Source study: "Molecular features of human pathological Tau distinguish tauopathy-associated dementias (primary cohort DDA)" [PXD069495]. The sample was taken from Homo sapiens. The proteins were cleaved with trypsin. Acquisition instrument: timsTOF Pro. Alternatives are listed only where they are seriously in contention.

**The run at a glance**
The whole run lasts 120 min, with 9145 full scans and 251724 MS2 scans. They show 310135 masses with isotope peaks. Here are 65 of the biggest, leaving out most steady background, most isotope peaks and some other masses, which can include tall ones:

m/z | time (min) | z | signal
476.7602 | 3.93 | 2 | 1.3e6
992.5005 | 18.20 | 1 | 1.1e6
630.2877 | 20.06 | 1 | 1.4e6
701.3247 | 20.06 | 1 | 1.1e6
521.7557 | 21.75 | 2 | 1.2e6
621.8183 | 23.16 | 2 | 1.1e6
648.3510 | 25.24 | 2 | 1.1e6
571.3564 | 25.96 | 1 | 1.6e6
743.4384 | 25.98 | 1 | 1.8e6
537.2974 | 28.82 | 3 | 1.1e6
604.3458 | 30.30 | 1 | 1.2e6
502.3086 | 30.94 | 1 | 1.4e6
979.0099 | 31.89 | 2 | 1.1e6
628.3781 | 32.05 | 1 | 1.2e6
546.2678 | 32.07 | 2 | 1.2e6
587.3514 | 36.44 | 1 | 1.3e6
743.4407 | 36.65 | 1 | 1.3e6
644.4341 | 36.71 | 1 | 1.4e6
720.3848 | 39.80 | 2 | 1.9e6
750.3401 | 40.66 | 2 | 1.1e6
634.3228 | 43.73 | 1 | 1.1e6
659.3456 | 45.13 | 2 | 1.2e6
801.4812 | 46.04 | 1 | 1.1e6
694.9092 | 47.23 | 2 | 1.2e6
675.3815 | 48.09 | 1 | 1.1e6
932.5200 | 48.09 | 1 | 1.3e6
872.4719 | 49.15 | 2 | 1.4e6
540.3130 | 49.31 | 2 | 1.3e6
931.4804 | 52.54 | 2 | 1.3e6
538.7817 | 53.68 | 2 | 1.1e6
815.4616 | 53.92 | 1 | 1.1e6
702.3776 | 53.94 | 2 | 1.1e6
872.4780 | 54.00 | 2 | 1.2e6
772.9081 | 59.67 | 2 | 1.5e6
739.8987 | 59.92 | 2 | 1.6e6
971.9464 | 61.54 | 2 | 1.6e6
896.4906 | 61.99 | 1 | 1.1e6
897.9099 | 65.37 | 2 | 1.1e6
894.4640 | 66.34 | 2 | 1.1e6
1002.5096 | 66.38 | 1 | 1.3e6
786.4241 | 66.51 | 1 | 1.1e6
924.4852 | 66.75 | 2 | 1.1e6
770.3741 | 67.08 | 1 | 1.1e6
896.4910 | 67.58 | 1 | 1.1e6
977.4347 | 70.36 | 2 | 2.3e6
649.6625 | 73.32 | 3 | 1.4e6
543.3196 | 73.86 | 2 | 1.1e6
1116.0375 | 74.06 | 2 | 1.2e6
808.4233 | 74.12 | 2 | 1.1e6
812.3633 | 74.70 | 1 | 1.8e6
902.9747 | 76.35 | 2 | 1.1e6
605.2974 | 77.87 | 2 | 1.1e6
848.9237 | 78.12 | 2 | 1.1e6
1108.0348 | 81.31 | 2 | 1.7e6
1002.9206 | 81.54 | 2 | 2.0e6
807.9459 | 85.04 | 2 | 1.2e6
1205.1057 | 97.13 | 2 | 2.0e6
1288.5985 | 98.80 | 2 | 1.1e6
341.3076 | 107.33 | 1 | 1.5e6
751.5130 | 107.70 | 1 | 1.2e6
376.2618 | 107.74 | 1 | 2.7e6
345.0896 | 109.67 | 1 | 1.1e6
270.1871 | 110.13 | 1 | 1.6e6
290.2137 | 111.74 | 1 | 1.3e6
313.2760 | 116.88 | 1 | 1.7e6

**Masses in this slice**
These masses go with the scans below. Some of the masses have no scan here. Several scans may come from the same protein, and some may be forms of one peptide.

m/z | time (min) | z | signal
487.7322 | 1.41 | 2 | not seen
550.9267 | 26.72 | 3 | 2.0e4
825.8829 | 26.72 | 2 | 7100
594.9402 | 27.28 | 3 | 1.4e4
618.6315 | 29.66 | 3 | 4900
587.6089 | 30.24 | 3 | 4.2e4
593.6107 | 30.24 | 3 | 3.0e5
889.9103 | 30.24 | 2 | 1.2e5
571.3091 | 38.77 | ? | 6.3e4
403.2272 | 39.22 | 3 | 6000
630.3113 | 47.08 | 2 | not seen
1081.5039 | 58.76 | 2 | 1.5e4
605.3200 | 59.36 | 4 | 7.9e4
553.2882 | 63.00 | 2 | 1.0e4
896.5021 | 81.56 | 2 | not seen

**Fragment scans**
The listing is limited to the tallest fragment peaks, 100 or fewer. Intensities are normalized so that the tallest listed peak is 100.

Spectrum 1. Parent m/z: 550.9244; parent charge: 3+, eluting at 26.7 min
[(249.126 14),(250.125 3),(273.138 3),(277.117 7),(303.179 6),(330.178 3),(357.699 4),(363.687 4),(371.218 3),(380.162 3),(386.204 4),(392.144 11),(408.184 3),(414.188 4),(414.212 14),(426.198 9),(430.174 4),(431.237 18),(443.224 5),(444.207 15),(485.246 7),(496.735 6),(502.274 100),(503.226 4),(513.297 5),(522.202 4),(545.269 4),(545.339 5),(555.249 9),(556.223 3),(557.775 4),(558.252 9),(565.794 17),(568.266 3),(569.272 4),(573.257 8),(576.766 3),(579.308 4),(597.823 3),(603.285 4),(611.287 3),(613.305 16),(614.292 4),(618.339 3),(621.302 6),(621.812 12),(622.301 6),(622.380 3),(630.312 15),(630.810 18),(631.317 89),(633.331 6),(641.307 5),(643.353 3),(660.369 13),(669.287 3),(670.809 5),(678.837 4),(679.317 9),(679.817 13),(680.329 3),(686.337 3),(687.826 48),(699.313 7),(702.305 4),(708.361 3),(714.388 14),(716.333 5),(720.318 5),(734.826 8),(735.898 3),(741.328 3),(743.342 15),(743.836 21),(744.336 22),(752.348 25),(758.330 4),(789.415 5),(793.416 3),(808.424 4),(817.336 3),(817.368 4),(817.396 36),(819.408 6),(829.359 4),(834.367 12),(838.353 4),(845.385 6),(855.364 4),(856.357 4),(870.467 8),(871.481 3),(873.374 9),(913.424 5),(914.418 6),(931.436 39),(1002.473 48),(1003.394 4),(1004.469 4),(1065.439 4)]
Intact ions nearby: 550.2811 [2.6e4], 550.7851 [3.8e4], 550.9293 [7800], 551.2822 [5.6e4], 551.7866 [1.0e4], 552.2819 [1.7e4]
Ion assignments:
303.18	y2 +QR
431.24	y3 +Q
502.27	y4 +A
631.32	y5 +E
817.40	y6 +W
931.44	y7 +N
1002.47	y8 +A
565.79	y9²⁺ +K
630.31	y10²⁺ +E
687.83	y11²⁺ +D
752.35	y12²⁺ +E
277.12	b2 +FE
392.14	b3 +D
720.32	b6 +EKA
834.37	b7 +N
414.21	y3-NH3
485.25	y4-NH3
613.31	y5-H2O
614.29	y5-NH3
913.42	y7-H2O
914.42	y7-NH3
621.30	y10-H2O²⁺
679.32	y11-NH3²⁺
743.34	y12-H2O²⁺
743.84	y12-NH3²⁺
702.31	b6-H2O
817.34	b7-NH3
249.13	a2
430.17	int. NWE
443.22	int. EKAN
444.21	int. DEKA
630.81	y10²⁺ M+1
679.82	y11-NH3²⁺ M+1
744.34	y12-NH3²⁺ M+1
Peptide: FEDEKANWEAQQR
Certainty: 0.99

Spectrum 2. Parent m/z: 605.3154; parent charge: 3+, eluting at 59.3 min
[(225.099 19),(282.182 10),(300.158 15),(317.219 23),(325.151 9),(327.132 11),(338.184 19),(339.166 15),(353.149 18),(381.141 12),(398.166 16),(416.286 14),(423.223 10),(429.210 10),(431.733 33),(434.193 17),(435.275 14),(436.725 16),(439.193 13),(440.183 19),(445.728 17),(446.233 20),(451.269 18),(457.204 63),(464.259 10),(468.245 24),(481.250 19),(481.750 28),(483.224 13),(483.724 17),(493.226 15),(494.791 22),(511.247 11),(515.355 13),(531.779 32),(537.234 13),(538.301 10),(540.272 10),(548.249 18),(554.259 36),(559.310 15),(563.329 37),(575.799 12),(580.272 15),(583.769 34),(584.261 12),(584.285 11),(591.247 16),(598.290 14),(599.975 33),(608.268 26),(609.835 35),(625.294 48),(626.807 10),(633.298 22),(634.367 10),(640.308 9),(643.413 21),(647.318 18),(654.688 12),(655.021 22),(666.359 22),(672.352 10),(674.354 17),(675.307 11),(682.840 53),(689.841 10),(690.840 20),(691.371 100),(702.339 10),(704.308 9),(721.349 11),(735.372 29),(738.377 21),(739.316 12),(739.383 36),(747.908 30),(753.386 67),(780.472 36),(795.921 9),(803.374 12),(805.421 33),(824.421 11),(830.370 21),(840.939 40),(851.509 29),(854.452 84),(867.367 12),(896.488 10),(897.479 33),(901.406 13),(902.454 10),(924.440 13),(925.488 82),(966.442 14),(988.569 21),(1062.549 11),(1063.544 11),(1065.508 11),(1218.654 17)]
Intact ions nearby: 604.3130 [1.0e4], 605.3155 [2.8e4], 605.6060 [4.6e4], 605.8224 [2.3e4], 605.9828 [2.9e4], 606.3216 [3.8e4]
Ion assignments: no assignments
Peptide: unidentified
Part of the spectrum fits: NIDNPALADIYTEHAHQVVVAK/4 at m/z 605.32, with y3 317.22, y4 416.29, b4 457.20, y5 515.36, b5 554.26, b6 625.29, y6 643.41, b7 738.38, y7 780.47, y8 851.51, b9 924.44, y9 988.57, y11 1218.65

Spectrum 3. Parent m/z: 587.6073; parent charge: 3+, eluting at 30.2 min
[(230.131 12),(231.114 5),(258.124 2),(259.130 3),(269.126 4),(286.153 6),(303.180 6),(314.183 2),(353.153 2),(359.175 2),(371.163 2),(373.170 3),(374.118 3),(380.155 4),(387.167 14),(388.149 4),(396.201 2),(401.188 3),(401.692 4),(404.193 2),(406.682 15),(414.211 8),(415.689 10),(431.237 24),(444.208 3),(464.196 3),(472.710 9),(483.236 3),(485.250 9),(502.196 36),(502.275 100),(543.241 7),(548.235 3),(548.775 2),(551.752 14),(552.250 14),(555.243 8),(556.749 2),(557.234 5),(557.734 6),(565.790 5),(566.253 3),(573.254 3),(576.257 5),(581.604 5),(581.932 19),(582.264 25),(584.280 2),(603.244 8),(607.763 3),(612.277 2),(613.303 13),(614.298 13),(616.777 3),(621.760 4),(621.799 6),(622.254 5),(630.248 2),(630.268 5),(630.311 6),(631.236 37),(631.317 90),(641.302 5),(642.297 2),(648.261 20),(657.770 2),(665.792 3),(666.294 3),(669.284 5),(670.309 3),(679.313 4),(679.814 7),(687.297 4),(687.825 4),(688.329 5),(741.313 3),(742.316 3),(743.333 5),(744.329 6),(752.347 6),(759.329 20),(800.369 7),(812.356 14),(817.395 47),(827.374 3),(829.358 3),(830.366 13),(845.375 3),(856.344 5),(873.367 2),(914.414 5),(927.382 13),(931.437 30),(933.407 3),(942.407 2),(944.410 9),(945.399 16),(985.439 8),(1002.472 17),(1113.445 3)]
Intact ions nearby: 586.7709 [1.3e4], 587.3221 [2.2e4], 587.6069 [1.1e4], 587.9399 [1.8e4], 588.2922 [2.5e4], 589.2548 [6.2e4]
Relative to scan 1, this peptide measures about 110.05 Da heavier. Recurring here: scan 1's y4, y5, y6, y7, y8, y9²⁺, y10²⁺ and y11²⁺. Shifted by that mass: that scan's b2 to 387.17 (b3 here), b3 to 502.20 (b4 here), b6 to 830.37 (b7 here), b7 to 944.41 (b8 here).
Ion assignments:
303.18	y2 +QR
431.24	y3 +Q
502.28	y4 +A
631.32	y5 +E
817.40	y6 +W
931.44	y7 +N
1002.47	y8 +A
565.79	y9²⁺ +K
630.31	y10²⁺ +E
687.83	y11²⁺ +D
743.33	y12²⁺ +E(-h2o)
387.17	b3 +QFE(-h2o)
502.20	b4 +D
631.24	b5 +E
759.33	b6 +K
830.37	b7 +A
415.69	b7²⁺
944.41	b8 +N
472.71	b8²⁺
630.27	b10²⁺ +WE
665.79	b11²⁺ +A
286.15	y2-NH3
414.21	y3-NH3
485.25	y4-NH3
613.30	y5-H2O
800.37	y6-NH3
914.41	y7-NH3
985.44	y8-NH3
621.80	y10-NH3²⁺
679.31	y11-NH3²⁺
258.12	b2-H2O
741.31	b6-H2O
371.16	b6-H2O²⁺
812.36	b7-H2O
406.68	b7-H2O²⁺
927.38	b8-NH3
464.20	b8-NH3²⁺
556.75	b9-H2O²⁺
557.23	b9-NH3²⁺
621.76	b10-NH3²⁺
359.18	a3
603.24	a5
581.60	precursor-H2O³⁺
581.93	precursor-NH3³⁺
314.18	int. KAN
373.17	int. DEK
444.21	int. DEKA
557.73	b9-NH3²⁺ M+1
582.26	precursor-NH3³⁺ M+1
666.29	b11²⁺ M+1
679.81	y11-NH3²⁺ M+1
688.33	y11²⁺ M+1
Peptide: QFE(-h2o)DEKANWEAQQR
Certainty: 0.65
Runners-up: QFED(-h2o)EKANWEAQQR [0.15]
The doubt is over which residue is modified.

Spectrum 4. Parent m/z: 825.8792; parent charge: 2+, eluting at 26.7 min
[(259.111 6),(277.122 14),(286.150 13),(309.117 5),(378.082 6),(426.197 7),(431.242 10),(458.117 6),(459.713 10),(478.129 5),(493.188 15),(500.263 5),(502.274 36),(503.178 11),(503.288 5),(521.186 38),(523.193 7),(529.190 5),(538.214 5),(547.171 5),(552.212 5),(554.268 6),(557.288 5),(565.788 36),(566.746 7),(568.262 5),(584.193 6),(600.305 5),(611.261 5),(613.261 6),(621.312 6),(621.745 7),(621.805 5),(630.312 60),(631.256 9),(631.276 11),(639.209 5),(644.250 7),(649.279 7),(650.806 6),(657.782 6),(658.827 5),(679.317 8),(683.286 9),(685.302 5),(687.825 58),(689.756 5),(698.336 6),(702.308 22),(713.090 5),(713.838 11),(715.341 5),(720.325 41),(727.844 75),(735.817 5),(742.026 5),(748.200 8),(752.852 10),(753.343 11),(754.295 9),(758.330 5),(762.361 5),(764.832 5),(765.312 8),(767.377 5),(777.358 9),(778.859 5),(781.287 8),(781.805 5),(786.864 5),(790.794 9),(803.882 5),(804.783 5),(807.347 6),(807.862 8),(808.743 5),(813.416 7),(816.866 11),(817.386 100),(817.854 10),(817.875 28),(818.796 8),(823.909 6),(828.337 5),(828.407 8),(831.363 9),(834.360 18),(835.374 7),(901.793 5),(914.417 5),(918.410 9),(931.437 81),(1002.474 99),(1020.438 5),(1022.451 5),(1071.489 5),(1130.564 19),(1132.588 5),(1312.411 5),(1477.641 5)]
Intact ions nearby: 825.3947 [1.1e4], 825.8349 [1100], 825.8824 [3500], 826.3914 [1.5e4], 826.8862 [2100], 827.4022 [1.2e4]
Same neutral mass as scan 1, in a different charge state and at about the same time. Shared peaks include scan 1's y3, y4, y6, y7, y8, y9²⁺, y10²⁺ and y11²⁺.
Ion assignments:
431.24	y3 +QQR
502.27	y4 +A
817.39	y6 +WE
931.44	y7 +N
1002.47	y8 +A
1130.56	y9 +K
565.79	y9²⁺
630.31	y10²⁺ +E
687.83	y11²⁺ +D
277.12	b2 +FE
521.19	b4 +DE
649.28	b5 +K
720.33	b6 +A
834.36	b7 +N
1020.44	b8 +W
286.15	y2-NH3
914.42	y7-NH3
621.31	y10-H2O²⁺
621.81	y10-NH3²⁺
679.32	y11-NH3²⁺
259.11	b2-H2O
503.18	b4-H2O
631.28	b5-H2O
702.31	b6-H2O
816.87	precursor-H2O²⁺
500.26	int. KANW
Peptide: FEDEKANWEAQQR
Certainty: 0.99

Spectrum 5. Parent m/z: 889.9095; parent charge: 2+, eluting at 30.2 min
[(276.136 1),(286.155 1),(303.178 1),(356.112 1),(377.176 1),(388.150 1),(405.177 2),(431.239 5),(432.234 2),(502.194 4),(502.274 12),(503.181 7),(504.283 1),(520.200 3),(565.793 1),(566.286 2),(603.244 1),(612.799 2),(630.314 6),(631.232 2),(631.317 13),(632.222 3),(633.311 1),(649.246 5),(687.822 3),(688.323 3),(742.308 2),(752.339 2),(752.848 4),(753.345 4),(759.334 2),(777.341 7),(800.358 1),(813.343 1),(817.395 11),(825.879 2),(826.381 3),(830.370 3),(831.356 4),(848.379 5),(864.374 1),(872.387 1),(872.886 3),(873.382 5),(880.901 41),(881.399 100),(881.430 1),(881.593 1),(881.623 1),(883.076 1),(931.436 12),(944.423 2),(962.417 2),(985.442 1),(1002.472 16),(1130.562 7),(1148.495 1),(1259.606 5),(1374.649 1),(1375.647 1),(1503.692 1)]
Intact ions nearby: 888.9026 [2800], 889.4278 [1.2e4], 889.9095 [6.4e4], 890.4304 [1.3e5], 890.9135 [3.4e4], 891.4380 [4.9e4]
Against scan 1, the neutral mass is about 128.05 Da heavier. Recurring here: that scan's y5, y6, y7, y8, y9²⁺, y10²⁺, y11²⁺ and y12²⁺. Moved by the same mass: that scan's b2 to 405.18 (b3 here), b3 to 520.20 (b4 here), b6 to 848.38 (b7 here), b7 to 962.42 (b8 here).
Ion assignments:
303.18	y2 +QR
431.24	y3 +Q
502.27	y4 +A
631.32	y5 +E
817.40	y6 +W
931.44	y7 +N
1002.47	y8 +A
1130.56	y9 +K
565.79	y9²⁺
1259.61	y10 +E
630.31	y10²⁺
1374.65	y11 +D
687.82	y11²⁺
1503.69	y12 +E
752.34	y12²⁺
825.88	y13²⁺ +F
276.14	b2 +QF
405.18	b3 +E
520.20	b4 +D
649.25	b5 +E
777.34	b6 +K
848.38	b7 +A
962.42	b8 +N
1148.50	b9 +W
286.16	y2-NH3
800.36	y6-NH3
985.44	y8-NH3
388.15	b3-NH3
502.19	b4-H2O
503.18	b4-NH3
631.23	b5-H2O
632.22	b5-NH3
759.33	b6-H2O
830.37	b7-H2O
831.36	b7-NH3
944.42	b8-H2O
377.18	a3
880.90	precursor-H2O²⁺
881.40	precursor-NH3²⁺
688.32	y11²⁺ M+1
1375.65	y11 M+1
Peptide: QFEDEKANWEAQQR
Certainty: 0.99

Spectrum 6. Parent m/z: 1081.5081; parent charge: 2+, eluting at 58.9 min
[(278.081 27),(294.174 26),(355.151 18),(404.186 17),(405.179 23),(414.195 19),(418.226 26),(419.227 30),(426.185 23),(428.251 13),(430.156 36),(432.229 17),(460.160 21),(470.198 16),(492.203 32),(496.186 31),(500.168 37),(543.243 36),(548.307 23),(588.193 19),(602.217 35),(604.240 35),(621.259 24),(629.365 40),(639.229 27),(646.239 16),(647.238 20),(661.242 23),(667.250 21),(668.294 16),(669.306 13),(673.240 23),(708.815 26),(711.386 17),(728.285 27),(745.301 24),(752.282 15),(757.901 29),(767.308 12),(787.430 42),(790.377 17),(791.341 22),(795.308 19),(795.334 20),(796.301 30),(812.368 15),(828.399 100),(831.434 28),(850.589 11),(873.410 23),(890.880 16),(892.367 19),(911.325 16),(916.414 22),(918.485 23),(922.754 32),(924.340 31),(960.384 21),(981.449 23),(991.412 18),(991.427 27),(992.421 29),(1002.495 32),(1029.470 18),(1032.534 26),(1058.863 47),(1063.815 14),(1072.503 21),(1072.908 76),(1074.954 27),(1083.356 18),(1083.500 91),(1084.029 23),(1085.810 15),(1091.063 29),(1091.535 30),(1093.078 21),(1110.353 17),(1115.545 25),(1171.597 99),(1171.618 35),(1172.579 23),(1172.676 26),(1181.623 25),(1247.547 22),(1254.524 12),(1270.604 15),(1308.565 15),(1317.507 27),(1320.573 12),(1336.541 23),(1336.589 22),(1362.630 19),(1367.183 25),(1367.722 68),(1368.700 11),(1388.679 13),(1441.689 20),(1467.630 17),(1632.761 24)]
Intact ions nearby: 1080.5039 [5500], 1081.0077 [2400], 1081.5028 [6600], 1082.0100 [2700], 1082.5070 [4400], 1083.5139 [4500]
Ion assignments:
419.23	y4
629.37	y6 +PI
787.43	y8 +GT
1171.60	y12
1367.72	y14 +PV
757.90	y15²⁺ +F
795.31	b7
892.37	b8 +P
991.41	b9 +V
767.31	a7
1072.50	precursor-H2O²⁺
Peptide: AAEC(pam)SDFPVPSAEGTPIQGSK
Certainty: 0.90

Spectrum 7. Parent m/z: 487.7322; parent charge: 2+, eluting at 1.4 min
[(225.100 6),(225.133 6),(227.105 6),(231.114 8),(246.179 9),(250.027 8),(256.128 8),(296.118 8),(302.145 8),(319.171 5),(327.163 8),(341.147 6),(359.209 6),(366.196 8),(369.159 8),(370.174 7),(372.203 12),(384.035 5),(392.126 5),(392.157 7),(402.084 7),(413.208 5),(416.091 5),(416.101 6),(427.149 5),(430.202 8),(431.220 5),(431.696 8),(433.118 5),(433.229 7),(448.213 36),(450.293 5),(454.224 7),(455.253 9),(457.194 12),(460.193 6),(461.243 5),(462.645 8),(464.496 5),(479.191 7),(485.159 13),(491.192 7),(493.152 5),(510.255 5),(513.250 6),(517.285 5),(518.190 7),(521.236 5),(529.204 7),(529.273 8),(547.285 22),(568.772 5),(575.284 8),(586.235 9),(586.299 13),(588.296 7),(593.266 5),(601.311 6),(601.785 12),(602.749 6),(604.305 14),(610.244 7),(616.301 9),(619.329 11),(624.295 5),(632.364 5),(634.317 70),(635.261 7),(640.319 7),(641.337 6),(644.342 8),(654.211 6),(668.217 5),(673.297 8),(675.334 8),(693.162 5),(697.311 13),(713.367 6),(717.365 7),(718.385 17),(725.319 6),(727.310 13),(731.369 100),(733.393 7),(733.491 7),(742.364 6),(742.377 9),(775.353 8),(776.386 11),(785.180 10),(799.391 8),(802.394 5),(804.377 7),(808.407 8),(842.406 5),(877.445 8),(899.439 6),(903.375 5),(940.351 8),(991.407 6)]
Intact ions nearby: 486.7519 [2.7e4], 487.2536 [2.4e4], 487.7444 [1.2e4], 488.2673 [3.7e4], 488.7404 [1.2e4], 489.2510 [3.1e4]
Ion assignments: no assignments
Peptide: not identified

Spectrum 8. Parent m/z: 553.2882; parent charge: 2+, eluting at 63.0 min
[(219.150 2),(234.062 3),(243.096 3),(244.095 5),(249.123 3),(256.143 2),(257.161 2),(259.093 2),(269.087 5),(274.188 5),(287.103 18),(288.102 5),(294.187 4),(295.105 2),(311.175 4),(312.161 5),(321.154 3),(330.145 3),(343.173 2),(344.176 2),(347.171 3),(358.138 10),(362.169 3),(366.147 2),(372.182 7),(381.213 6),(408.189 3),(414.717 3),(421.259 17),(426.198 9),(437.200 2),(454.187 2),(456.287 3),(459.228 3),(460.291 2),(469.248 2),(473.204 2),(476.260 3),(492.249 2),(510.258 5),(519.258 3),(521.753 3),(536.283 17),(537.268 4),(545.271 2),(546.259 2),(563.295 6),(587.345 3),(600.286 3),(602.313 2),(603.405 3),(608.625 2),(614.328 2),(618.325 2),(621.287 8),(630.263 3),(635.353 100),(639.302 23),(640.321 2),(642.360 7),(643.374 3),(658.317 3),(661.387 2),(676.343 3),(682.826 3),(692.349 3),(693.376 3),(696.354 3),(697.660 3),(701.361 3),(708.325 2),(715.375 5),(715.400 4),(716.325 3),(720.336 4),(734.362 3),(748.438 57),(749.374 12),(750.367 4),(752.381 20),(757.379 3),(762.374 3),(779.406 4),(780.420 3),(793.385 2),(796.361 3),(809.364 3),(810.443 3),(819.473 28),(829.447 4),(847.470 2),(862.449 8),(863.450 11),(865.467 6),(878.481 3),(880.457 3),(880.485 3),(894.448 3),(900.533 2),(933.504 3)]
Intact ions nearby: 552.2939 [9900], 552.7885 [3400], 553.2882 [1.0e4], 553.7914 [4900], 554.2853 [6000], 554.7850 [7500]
Ion assignments:
274.19	y2 +VR
421.26	y3 +F
536.28	y4 +D
635.35	y5 +V
748.44	y6 +I
819.47	y7 +A
933.50	y8 +N
287.10	b3 +DGN
358.14	b4 +A
257.16	y2-NH3
519.26	y4-NH3
618.33	y5-NH3
269.09	b3-H2O
454.19	b5-NH3
Peptide: DGNAIVDFVR
Certainty: 0.99

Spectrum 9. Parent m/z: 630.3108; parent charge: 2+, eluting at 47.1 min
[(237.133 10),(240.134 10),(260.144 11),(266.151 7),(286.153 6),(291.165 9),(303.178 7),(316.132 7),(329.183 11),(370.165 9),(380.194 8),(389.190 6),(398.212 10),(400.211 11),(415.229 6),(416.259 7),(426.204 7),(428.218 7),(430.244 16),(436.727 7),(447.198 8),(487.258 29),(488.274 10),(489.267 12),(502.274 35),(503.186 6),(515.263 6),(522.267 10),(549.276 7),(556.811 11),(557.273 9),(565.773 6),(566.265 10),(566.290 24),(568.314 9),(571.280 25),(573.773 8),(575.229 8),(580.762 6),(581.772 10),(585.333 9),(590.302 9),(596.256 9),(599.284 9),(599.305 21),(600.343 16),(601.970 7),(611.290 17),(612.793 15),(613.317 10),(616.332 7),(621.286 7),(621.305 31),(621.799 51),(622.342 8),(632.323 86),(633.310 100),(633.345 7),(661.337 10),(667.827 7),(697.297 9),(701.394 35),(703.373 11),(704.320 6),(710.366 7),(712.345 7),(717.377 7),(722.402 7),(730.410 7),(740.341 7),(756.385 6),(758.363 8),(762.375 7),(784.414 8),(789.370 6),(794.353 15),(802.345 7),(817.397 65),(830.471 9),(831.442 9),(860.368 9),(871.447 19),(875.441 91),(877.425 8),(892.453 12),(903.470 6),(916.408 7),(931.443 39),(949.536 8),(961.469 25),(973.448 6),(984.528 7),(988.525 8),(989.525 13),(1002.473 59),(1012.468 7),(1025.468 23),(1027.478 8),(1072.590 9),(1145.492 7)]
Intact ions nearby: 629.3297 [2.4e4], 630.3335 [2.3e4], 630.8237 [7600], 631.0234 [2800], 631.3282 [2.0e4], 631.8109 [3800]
Compared with scan 4, the neutral mass is about 391.14 Da lighter. Recurring here: that scan's y4, y6, y7 and y8. Moved by the same mass: scan 4's b6 to 329.18 (b3 here).
Ion assignments:
303.18	y2 +QR
502.27	y4 +AQ
817.40	y6 +WE
931.44	y7 +N
1002.47	y8 +A
329.18	b3 +EKA
286.15	y2-NH3
557.27	y9-NH3²⁺
240.13	b2-H2O
426.20	b4-NH3
611.29	b5-H2O
740.34	b6-H2O
621.31	precursor-H2O²⁺
621.80	precursor-NH3²⁺
Peptide: EKANWEAQQR
Certainty: 0.99

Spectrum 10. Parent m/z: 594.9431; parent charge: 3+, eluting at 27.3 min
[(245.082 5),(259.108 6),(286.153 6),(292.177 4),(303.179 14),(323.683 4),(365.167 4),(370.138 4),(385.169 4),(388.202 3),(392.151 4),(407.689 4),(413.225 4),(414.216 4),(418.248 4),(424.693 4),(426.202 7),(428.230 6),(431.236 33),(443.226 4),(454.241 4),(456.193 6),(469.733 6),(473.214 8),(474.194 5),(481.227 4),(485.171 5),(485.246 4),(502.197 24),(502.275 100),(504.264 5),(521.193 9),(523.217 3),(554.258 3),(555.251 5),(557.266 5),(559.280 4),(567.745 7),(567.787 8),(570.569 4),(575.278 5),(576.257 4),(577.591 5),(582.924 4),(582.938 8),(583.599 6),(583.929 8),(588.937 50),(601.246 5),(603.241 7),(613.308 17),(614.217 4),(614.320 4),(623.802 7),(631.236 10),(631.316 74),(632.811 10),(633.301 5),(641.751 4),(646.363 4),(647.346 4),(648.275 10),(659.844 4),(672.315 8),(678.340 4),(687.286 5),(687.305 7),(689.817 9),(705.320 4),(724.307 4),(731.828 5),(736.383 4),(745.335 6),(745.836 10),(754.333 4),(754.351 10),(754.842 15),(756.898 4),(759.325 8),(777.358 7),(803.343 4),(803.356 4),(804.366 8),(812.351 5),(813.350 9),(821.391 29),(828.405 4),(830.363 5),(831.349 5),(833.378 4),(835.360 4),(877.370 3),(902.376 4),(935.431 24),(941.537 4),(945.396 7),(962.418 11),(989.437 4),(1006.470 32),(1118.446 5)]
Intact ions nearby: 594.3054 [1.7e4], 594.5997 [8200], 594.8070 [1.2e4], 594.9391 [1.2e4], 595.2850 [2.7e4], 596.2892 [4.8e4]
Compared with scan 5, this peptide measures about 4.00 Da heavier. Shared peaks include scan 5's b8, y2, y3, y4 and y5. Shifted by that mass, divided by the ion's charge: scan 5's y6 to 821.39, y7 to 935.43, y8 to 1006.47, y9²⁺ to 567.79, y11²⁺ to 689.82.
Ion assignments:
303.18	y2 +QR
431.24	y3 +Q
502.28	y4 +A
631.32	y5 +E
821.39	y6 +W(kyn)
935.43	y7 +N
1006.47	y8 +A
567.79	y9²⁺ +K
689.82	y11²⁺ +DE
754.35	y12²⁺ +E
424.69	b7²⁺
962.42	b8 +N
286.15	y2-NH3
413.23	y3-H2O
485.25	y4-NH3
613.31	y5-H2O
804.37	y6-NH3
989.44	y8-NH3
559.28	y9-NH3²⁺
623.80	y10-NH3²⁺
745.34	y12-H2O²⁺
745.84	y12-NH3²⁺
259.11	b2-NH3
502.20	b4-H2O
631.24	b5-H2O
759.33	b6-H2O
830.36	b7-H2O
831.35	b7-NH3
945.40	b8-NH3
567.75	b9-H2O²⁺
588.94	precursor-H2O³⁺
443.23	int. EKAN
Peptide: QFEDEKANW(kyn)EAQQR
Certainty: 0.90

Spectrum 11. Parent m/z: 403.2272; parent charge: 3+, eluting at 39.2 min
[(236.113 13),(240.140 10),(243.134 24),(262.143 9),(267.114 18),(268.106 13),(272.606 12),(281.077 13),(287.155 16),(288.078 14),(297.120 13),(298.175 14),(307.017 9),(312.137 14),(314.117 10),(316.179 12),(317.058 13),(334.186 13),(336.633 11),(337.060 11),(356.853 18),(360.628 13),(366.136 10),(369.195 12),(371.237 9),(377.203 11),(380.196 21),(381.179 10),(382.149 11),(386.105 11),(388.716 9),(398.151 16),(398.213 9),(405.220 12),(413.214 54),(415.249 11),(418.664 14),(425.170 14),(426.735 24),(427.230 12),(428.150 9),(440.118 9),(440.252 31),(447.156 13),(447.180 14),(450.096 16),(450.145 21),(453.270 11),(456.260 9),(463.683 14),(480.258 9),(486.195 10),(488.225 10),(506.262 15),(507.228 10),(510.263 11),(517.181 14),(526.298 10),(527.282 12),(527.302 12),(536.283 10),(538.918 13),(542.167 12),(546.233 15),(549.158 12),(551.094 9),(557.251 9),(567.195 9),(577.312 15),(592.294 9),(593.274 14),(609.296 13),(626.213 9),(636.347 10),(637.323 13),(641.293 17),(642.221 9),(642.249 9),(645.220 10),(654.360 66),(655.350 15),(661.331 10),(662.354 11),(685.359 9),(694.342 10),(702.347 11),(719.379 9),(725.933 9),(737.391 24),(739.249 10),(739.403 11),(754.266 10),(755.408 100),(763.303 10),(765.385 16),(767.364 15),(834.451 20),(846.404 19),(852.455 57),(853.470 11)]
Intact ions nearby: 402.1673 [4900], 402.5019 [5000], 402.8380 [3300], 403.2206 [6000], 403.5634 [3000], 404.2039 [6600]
Ion assignments:
413.21	y3 +HEK
526.30	y4 +L
654.36	y5 +Q
755.41	y6 +T
852.46	y7 +P
426.74	y7²⁺
243.13	b2 +IE
453.27	b4 +LP
636.35	y5-H2O
637.32	y5-NH3
737.39	y6-H2O
369.20	y6-H2O²⁺
834.45	y7-H2O
380.20	int. LHE
440.25	int. LPTQ
480.26	int. TQLH
577.31	int. PTQLH
Peptide: IELPTQLHEK
Certainty: 0.99

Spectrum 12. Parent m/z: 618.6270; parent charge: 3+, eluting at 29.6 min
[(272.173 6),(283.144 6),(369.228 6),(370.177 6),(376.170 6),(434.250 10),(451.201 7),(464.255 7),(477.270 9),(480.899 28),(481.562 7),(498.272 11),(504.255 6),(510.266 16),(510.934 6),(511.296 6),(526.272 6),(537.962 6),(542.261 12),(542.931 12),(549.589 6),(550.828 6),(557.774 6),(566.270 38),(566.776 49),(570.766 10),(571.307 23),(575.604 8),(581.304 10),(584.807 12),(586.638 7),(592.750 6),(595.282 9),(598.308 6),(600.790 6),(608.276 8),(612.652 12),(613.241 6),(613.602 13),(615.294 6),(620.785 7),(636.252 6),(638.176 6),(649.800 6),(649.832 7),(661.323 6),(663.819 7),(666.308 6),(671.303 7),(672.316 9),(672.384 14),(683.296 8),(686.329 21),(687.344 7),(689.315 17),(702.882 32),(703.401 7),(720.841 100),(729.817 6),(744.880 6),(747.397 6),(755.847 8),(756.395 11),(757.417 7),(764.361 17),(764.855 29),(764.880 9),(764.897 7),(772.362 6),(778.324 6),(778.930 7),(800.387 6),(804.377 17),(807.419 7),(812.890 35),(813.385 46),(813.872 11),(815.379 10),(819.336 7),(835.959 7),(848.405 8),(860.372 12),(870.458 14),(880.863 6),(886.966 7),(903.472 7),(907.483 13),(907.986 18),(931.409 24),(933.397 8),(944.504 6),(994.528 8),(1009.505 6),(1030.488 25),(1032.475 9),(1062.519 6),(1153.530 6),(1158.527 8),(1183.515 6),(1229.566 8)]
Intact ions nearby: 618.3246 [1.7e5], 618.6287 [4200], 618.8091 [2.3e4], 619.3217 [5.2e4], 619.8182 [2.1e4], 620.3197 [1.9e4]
Ion assignments:
434.25	y3 +C(pam)LK
571.31	y4 +H
686.33	y5 +D
860.37	y6 +C(pam)
931.41	y7 +A
1030.49	y8 +V
1158.53	y9 +Q
1229.57	y10 +A
615.29	y10²⁺
672.32	y11²⁺ +N
720.84	y12²⁺ +P
764.36	y13²⁺ +S
812.89	y14²⁺ +P
542.26	y14³⁺
848.41	y15²⁺ +A
570.77	y9-H2O²⁺
755.85	y13-NH3²⁺
804.38	y14-NH3²⁺
608.28	b7-NH3
510.27	int. PNAQV
581.30	int. PNAQVA
595.28	int. PSPNAQ
764.86	y13²⁺ M+1
813.39	y14²⁺ M+1
Peptide: ASAPSPNAQVAC(pam)DHC(pam)LK
Certainty: 0.99

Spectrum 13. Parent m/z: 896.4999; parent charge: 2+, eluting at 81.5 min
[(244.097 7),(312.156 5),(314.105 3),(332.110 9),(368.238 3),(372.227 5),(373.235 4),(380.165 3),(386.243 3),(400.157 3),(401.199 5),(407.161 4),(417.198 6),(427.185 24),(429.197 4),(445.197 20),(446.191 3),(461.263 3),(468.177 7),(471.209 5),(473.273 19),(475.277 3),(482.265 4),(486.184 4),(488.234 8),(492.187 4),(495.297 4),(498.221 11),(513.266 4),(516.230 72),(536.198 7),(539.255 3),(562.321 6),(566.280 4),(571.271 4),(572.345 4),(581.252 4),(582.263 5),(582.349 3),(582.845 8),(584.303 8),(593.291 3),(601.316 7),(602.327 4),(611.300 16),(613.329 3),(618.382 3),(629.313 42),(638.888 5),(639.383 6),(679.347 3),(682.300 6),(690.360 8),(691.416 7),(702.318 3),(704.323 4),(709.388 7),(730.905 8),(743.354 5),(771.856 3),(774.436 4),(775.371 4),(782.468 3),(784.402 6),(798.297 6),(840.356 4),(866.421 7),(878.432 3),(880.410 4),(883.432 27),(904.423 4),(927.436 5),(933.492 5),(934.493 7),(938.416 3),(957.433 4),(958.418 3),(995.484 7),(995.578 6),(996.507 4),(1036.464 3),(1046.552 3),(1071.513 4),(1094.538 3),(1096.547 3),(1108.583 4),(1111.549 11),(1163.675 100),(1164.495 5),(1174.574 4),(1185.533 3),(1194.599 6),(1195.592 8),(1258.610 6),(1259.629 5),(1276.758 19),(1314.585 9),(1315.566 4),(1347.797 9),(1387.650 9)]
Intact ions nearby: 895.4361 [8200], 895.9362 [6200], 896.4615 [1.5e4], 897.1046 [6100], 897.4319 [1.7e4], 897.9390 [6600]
Ion assignments:
372.23	y3 +PQK
473.27	y4 +T
572.35	y5 +V
782.47	y7 +PL
995.58	y9 +VN
1163.68	y11 +PA
582.35	y11²⁺
1276.76	y12 +L
638.89	y12²⁺
1347.80	y13 +A
332.11	b3 +DES
445.20	b4 +L
516.23	b5 +A
629.31	b6 +L
427.19	b4-H2O
498.22	b5-H2O
611.30	b6-H2O
417.20	a4
488.23	a5
601.32	a6
Peptide: DESLALPAVNPLVTPQK
Certainty: 0.99
Probable co-eluting peptide: DAGYEFDIC(pam)FTSVQK/2 at m/z 897.41, with b5 536.20, y5 562.32, y6 709.39, b7 798.30, y7 883.43, y9 1111.55, y10 1258.61, y11 1387.65

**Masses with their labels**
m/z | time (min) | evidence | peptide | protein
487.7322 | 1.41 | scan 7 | not assigned | -
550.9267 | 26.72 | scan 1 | FEDEKANWEAQQR | SEPTIN7
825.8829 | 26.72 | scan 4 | FEDEKANWEAQQR | SEPTIN7
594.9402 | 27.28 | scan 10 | QFEDEKANW(kyn)EAQQR | SEPTIN7
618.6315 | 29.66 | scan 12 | ASAPSPNAQVAC(pam)DHC(pam)LK | TRIM25
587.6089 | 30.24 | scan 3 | QFE(-h2o)DEKANWEAQQR (uncertain) | SEPTIN7, if the peptide is right
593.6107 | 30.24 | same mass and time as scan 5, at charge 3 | QFEDEKANWEAQQR | SEPTIN7
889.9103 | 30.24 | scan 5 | QFEDEKANWEAQQR | SEPTIN7
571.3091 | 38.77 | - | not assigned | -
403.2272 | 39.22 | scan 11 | IELPTQLHEK | DOCK9 (or a close relative)
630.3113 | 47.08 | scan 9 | EKANWEAQQR | SEPTIN7
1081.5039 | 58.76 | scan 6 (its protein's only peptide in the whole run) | AAEC(pam)SDFPVPSAEGTPIQGSK | DST (rests on one peptide)
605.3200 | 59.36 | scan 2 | not assigned | -
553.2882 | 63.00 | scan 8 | DGNAIVDFVR | ARFGEF2 (or a close relative)
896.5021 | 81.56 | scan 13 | DESLALPAVNPLVTPQK | DOCK9

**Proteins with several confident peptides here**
- Scans 1, 4, 5, 9 and 10: 3 peptides of Septin-7 (SEPTIN7, Q16181). These scans cover residues 403-416 of its 437 residues. Scan 3 may belong here too.
- Scans 11 and 13: 2 peptides of Dedicator of cytokinesis protein 9 (DOCK9, Q9BZ29). These scans cover residues 716-725 and 1198-1214 of its 2069 residues. 1 of the peptides could also come from a close relative.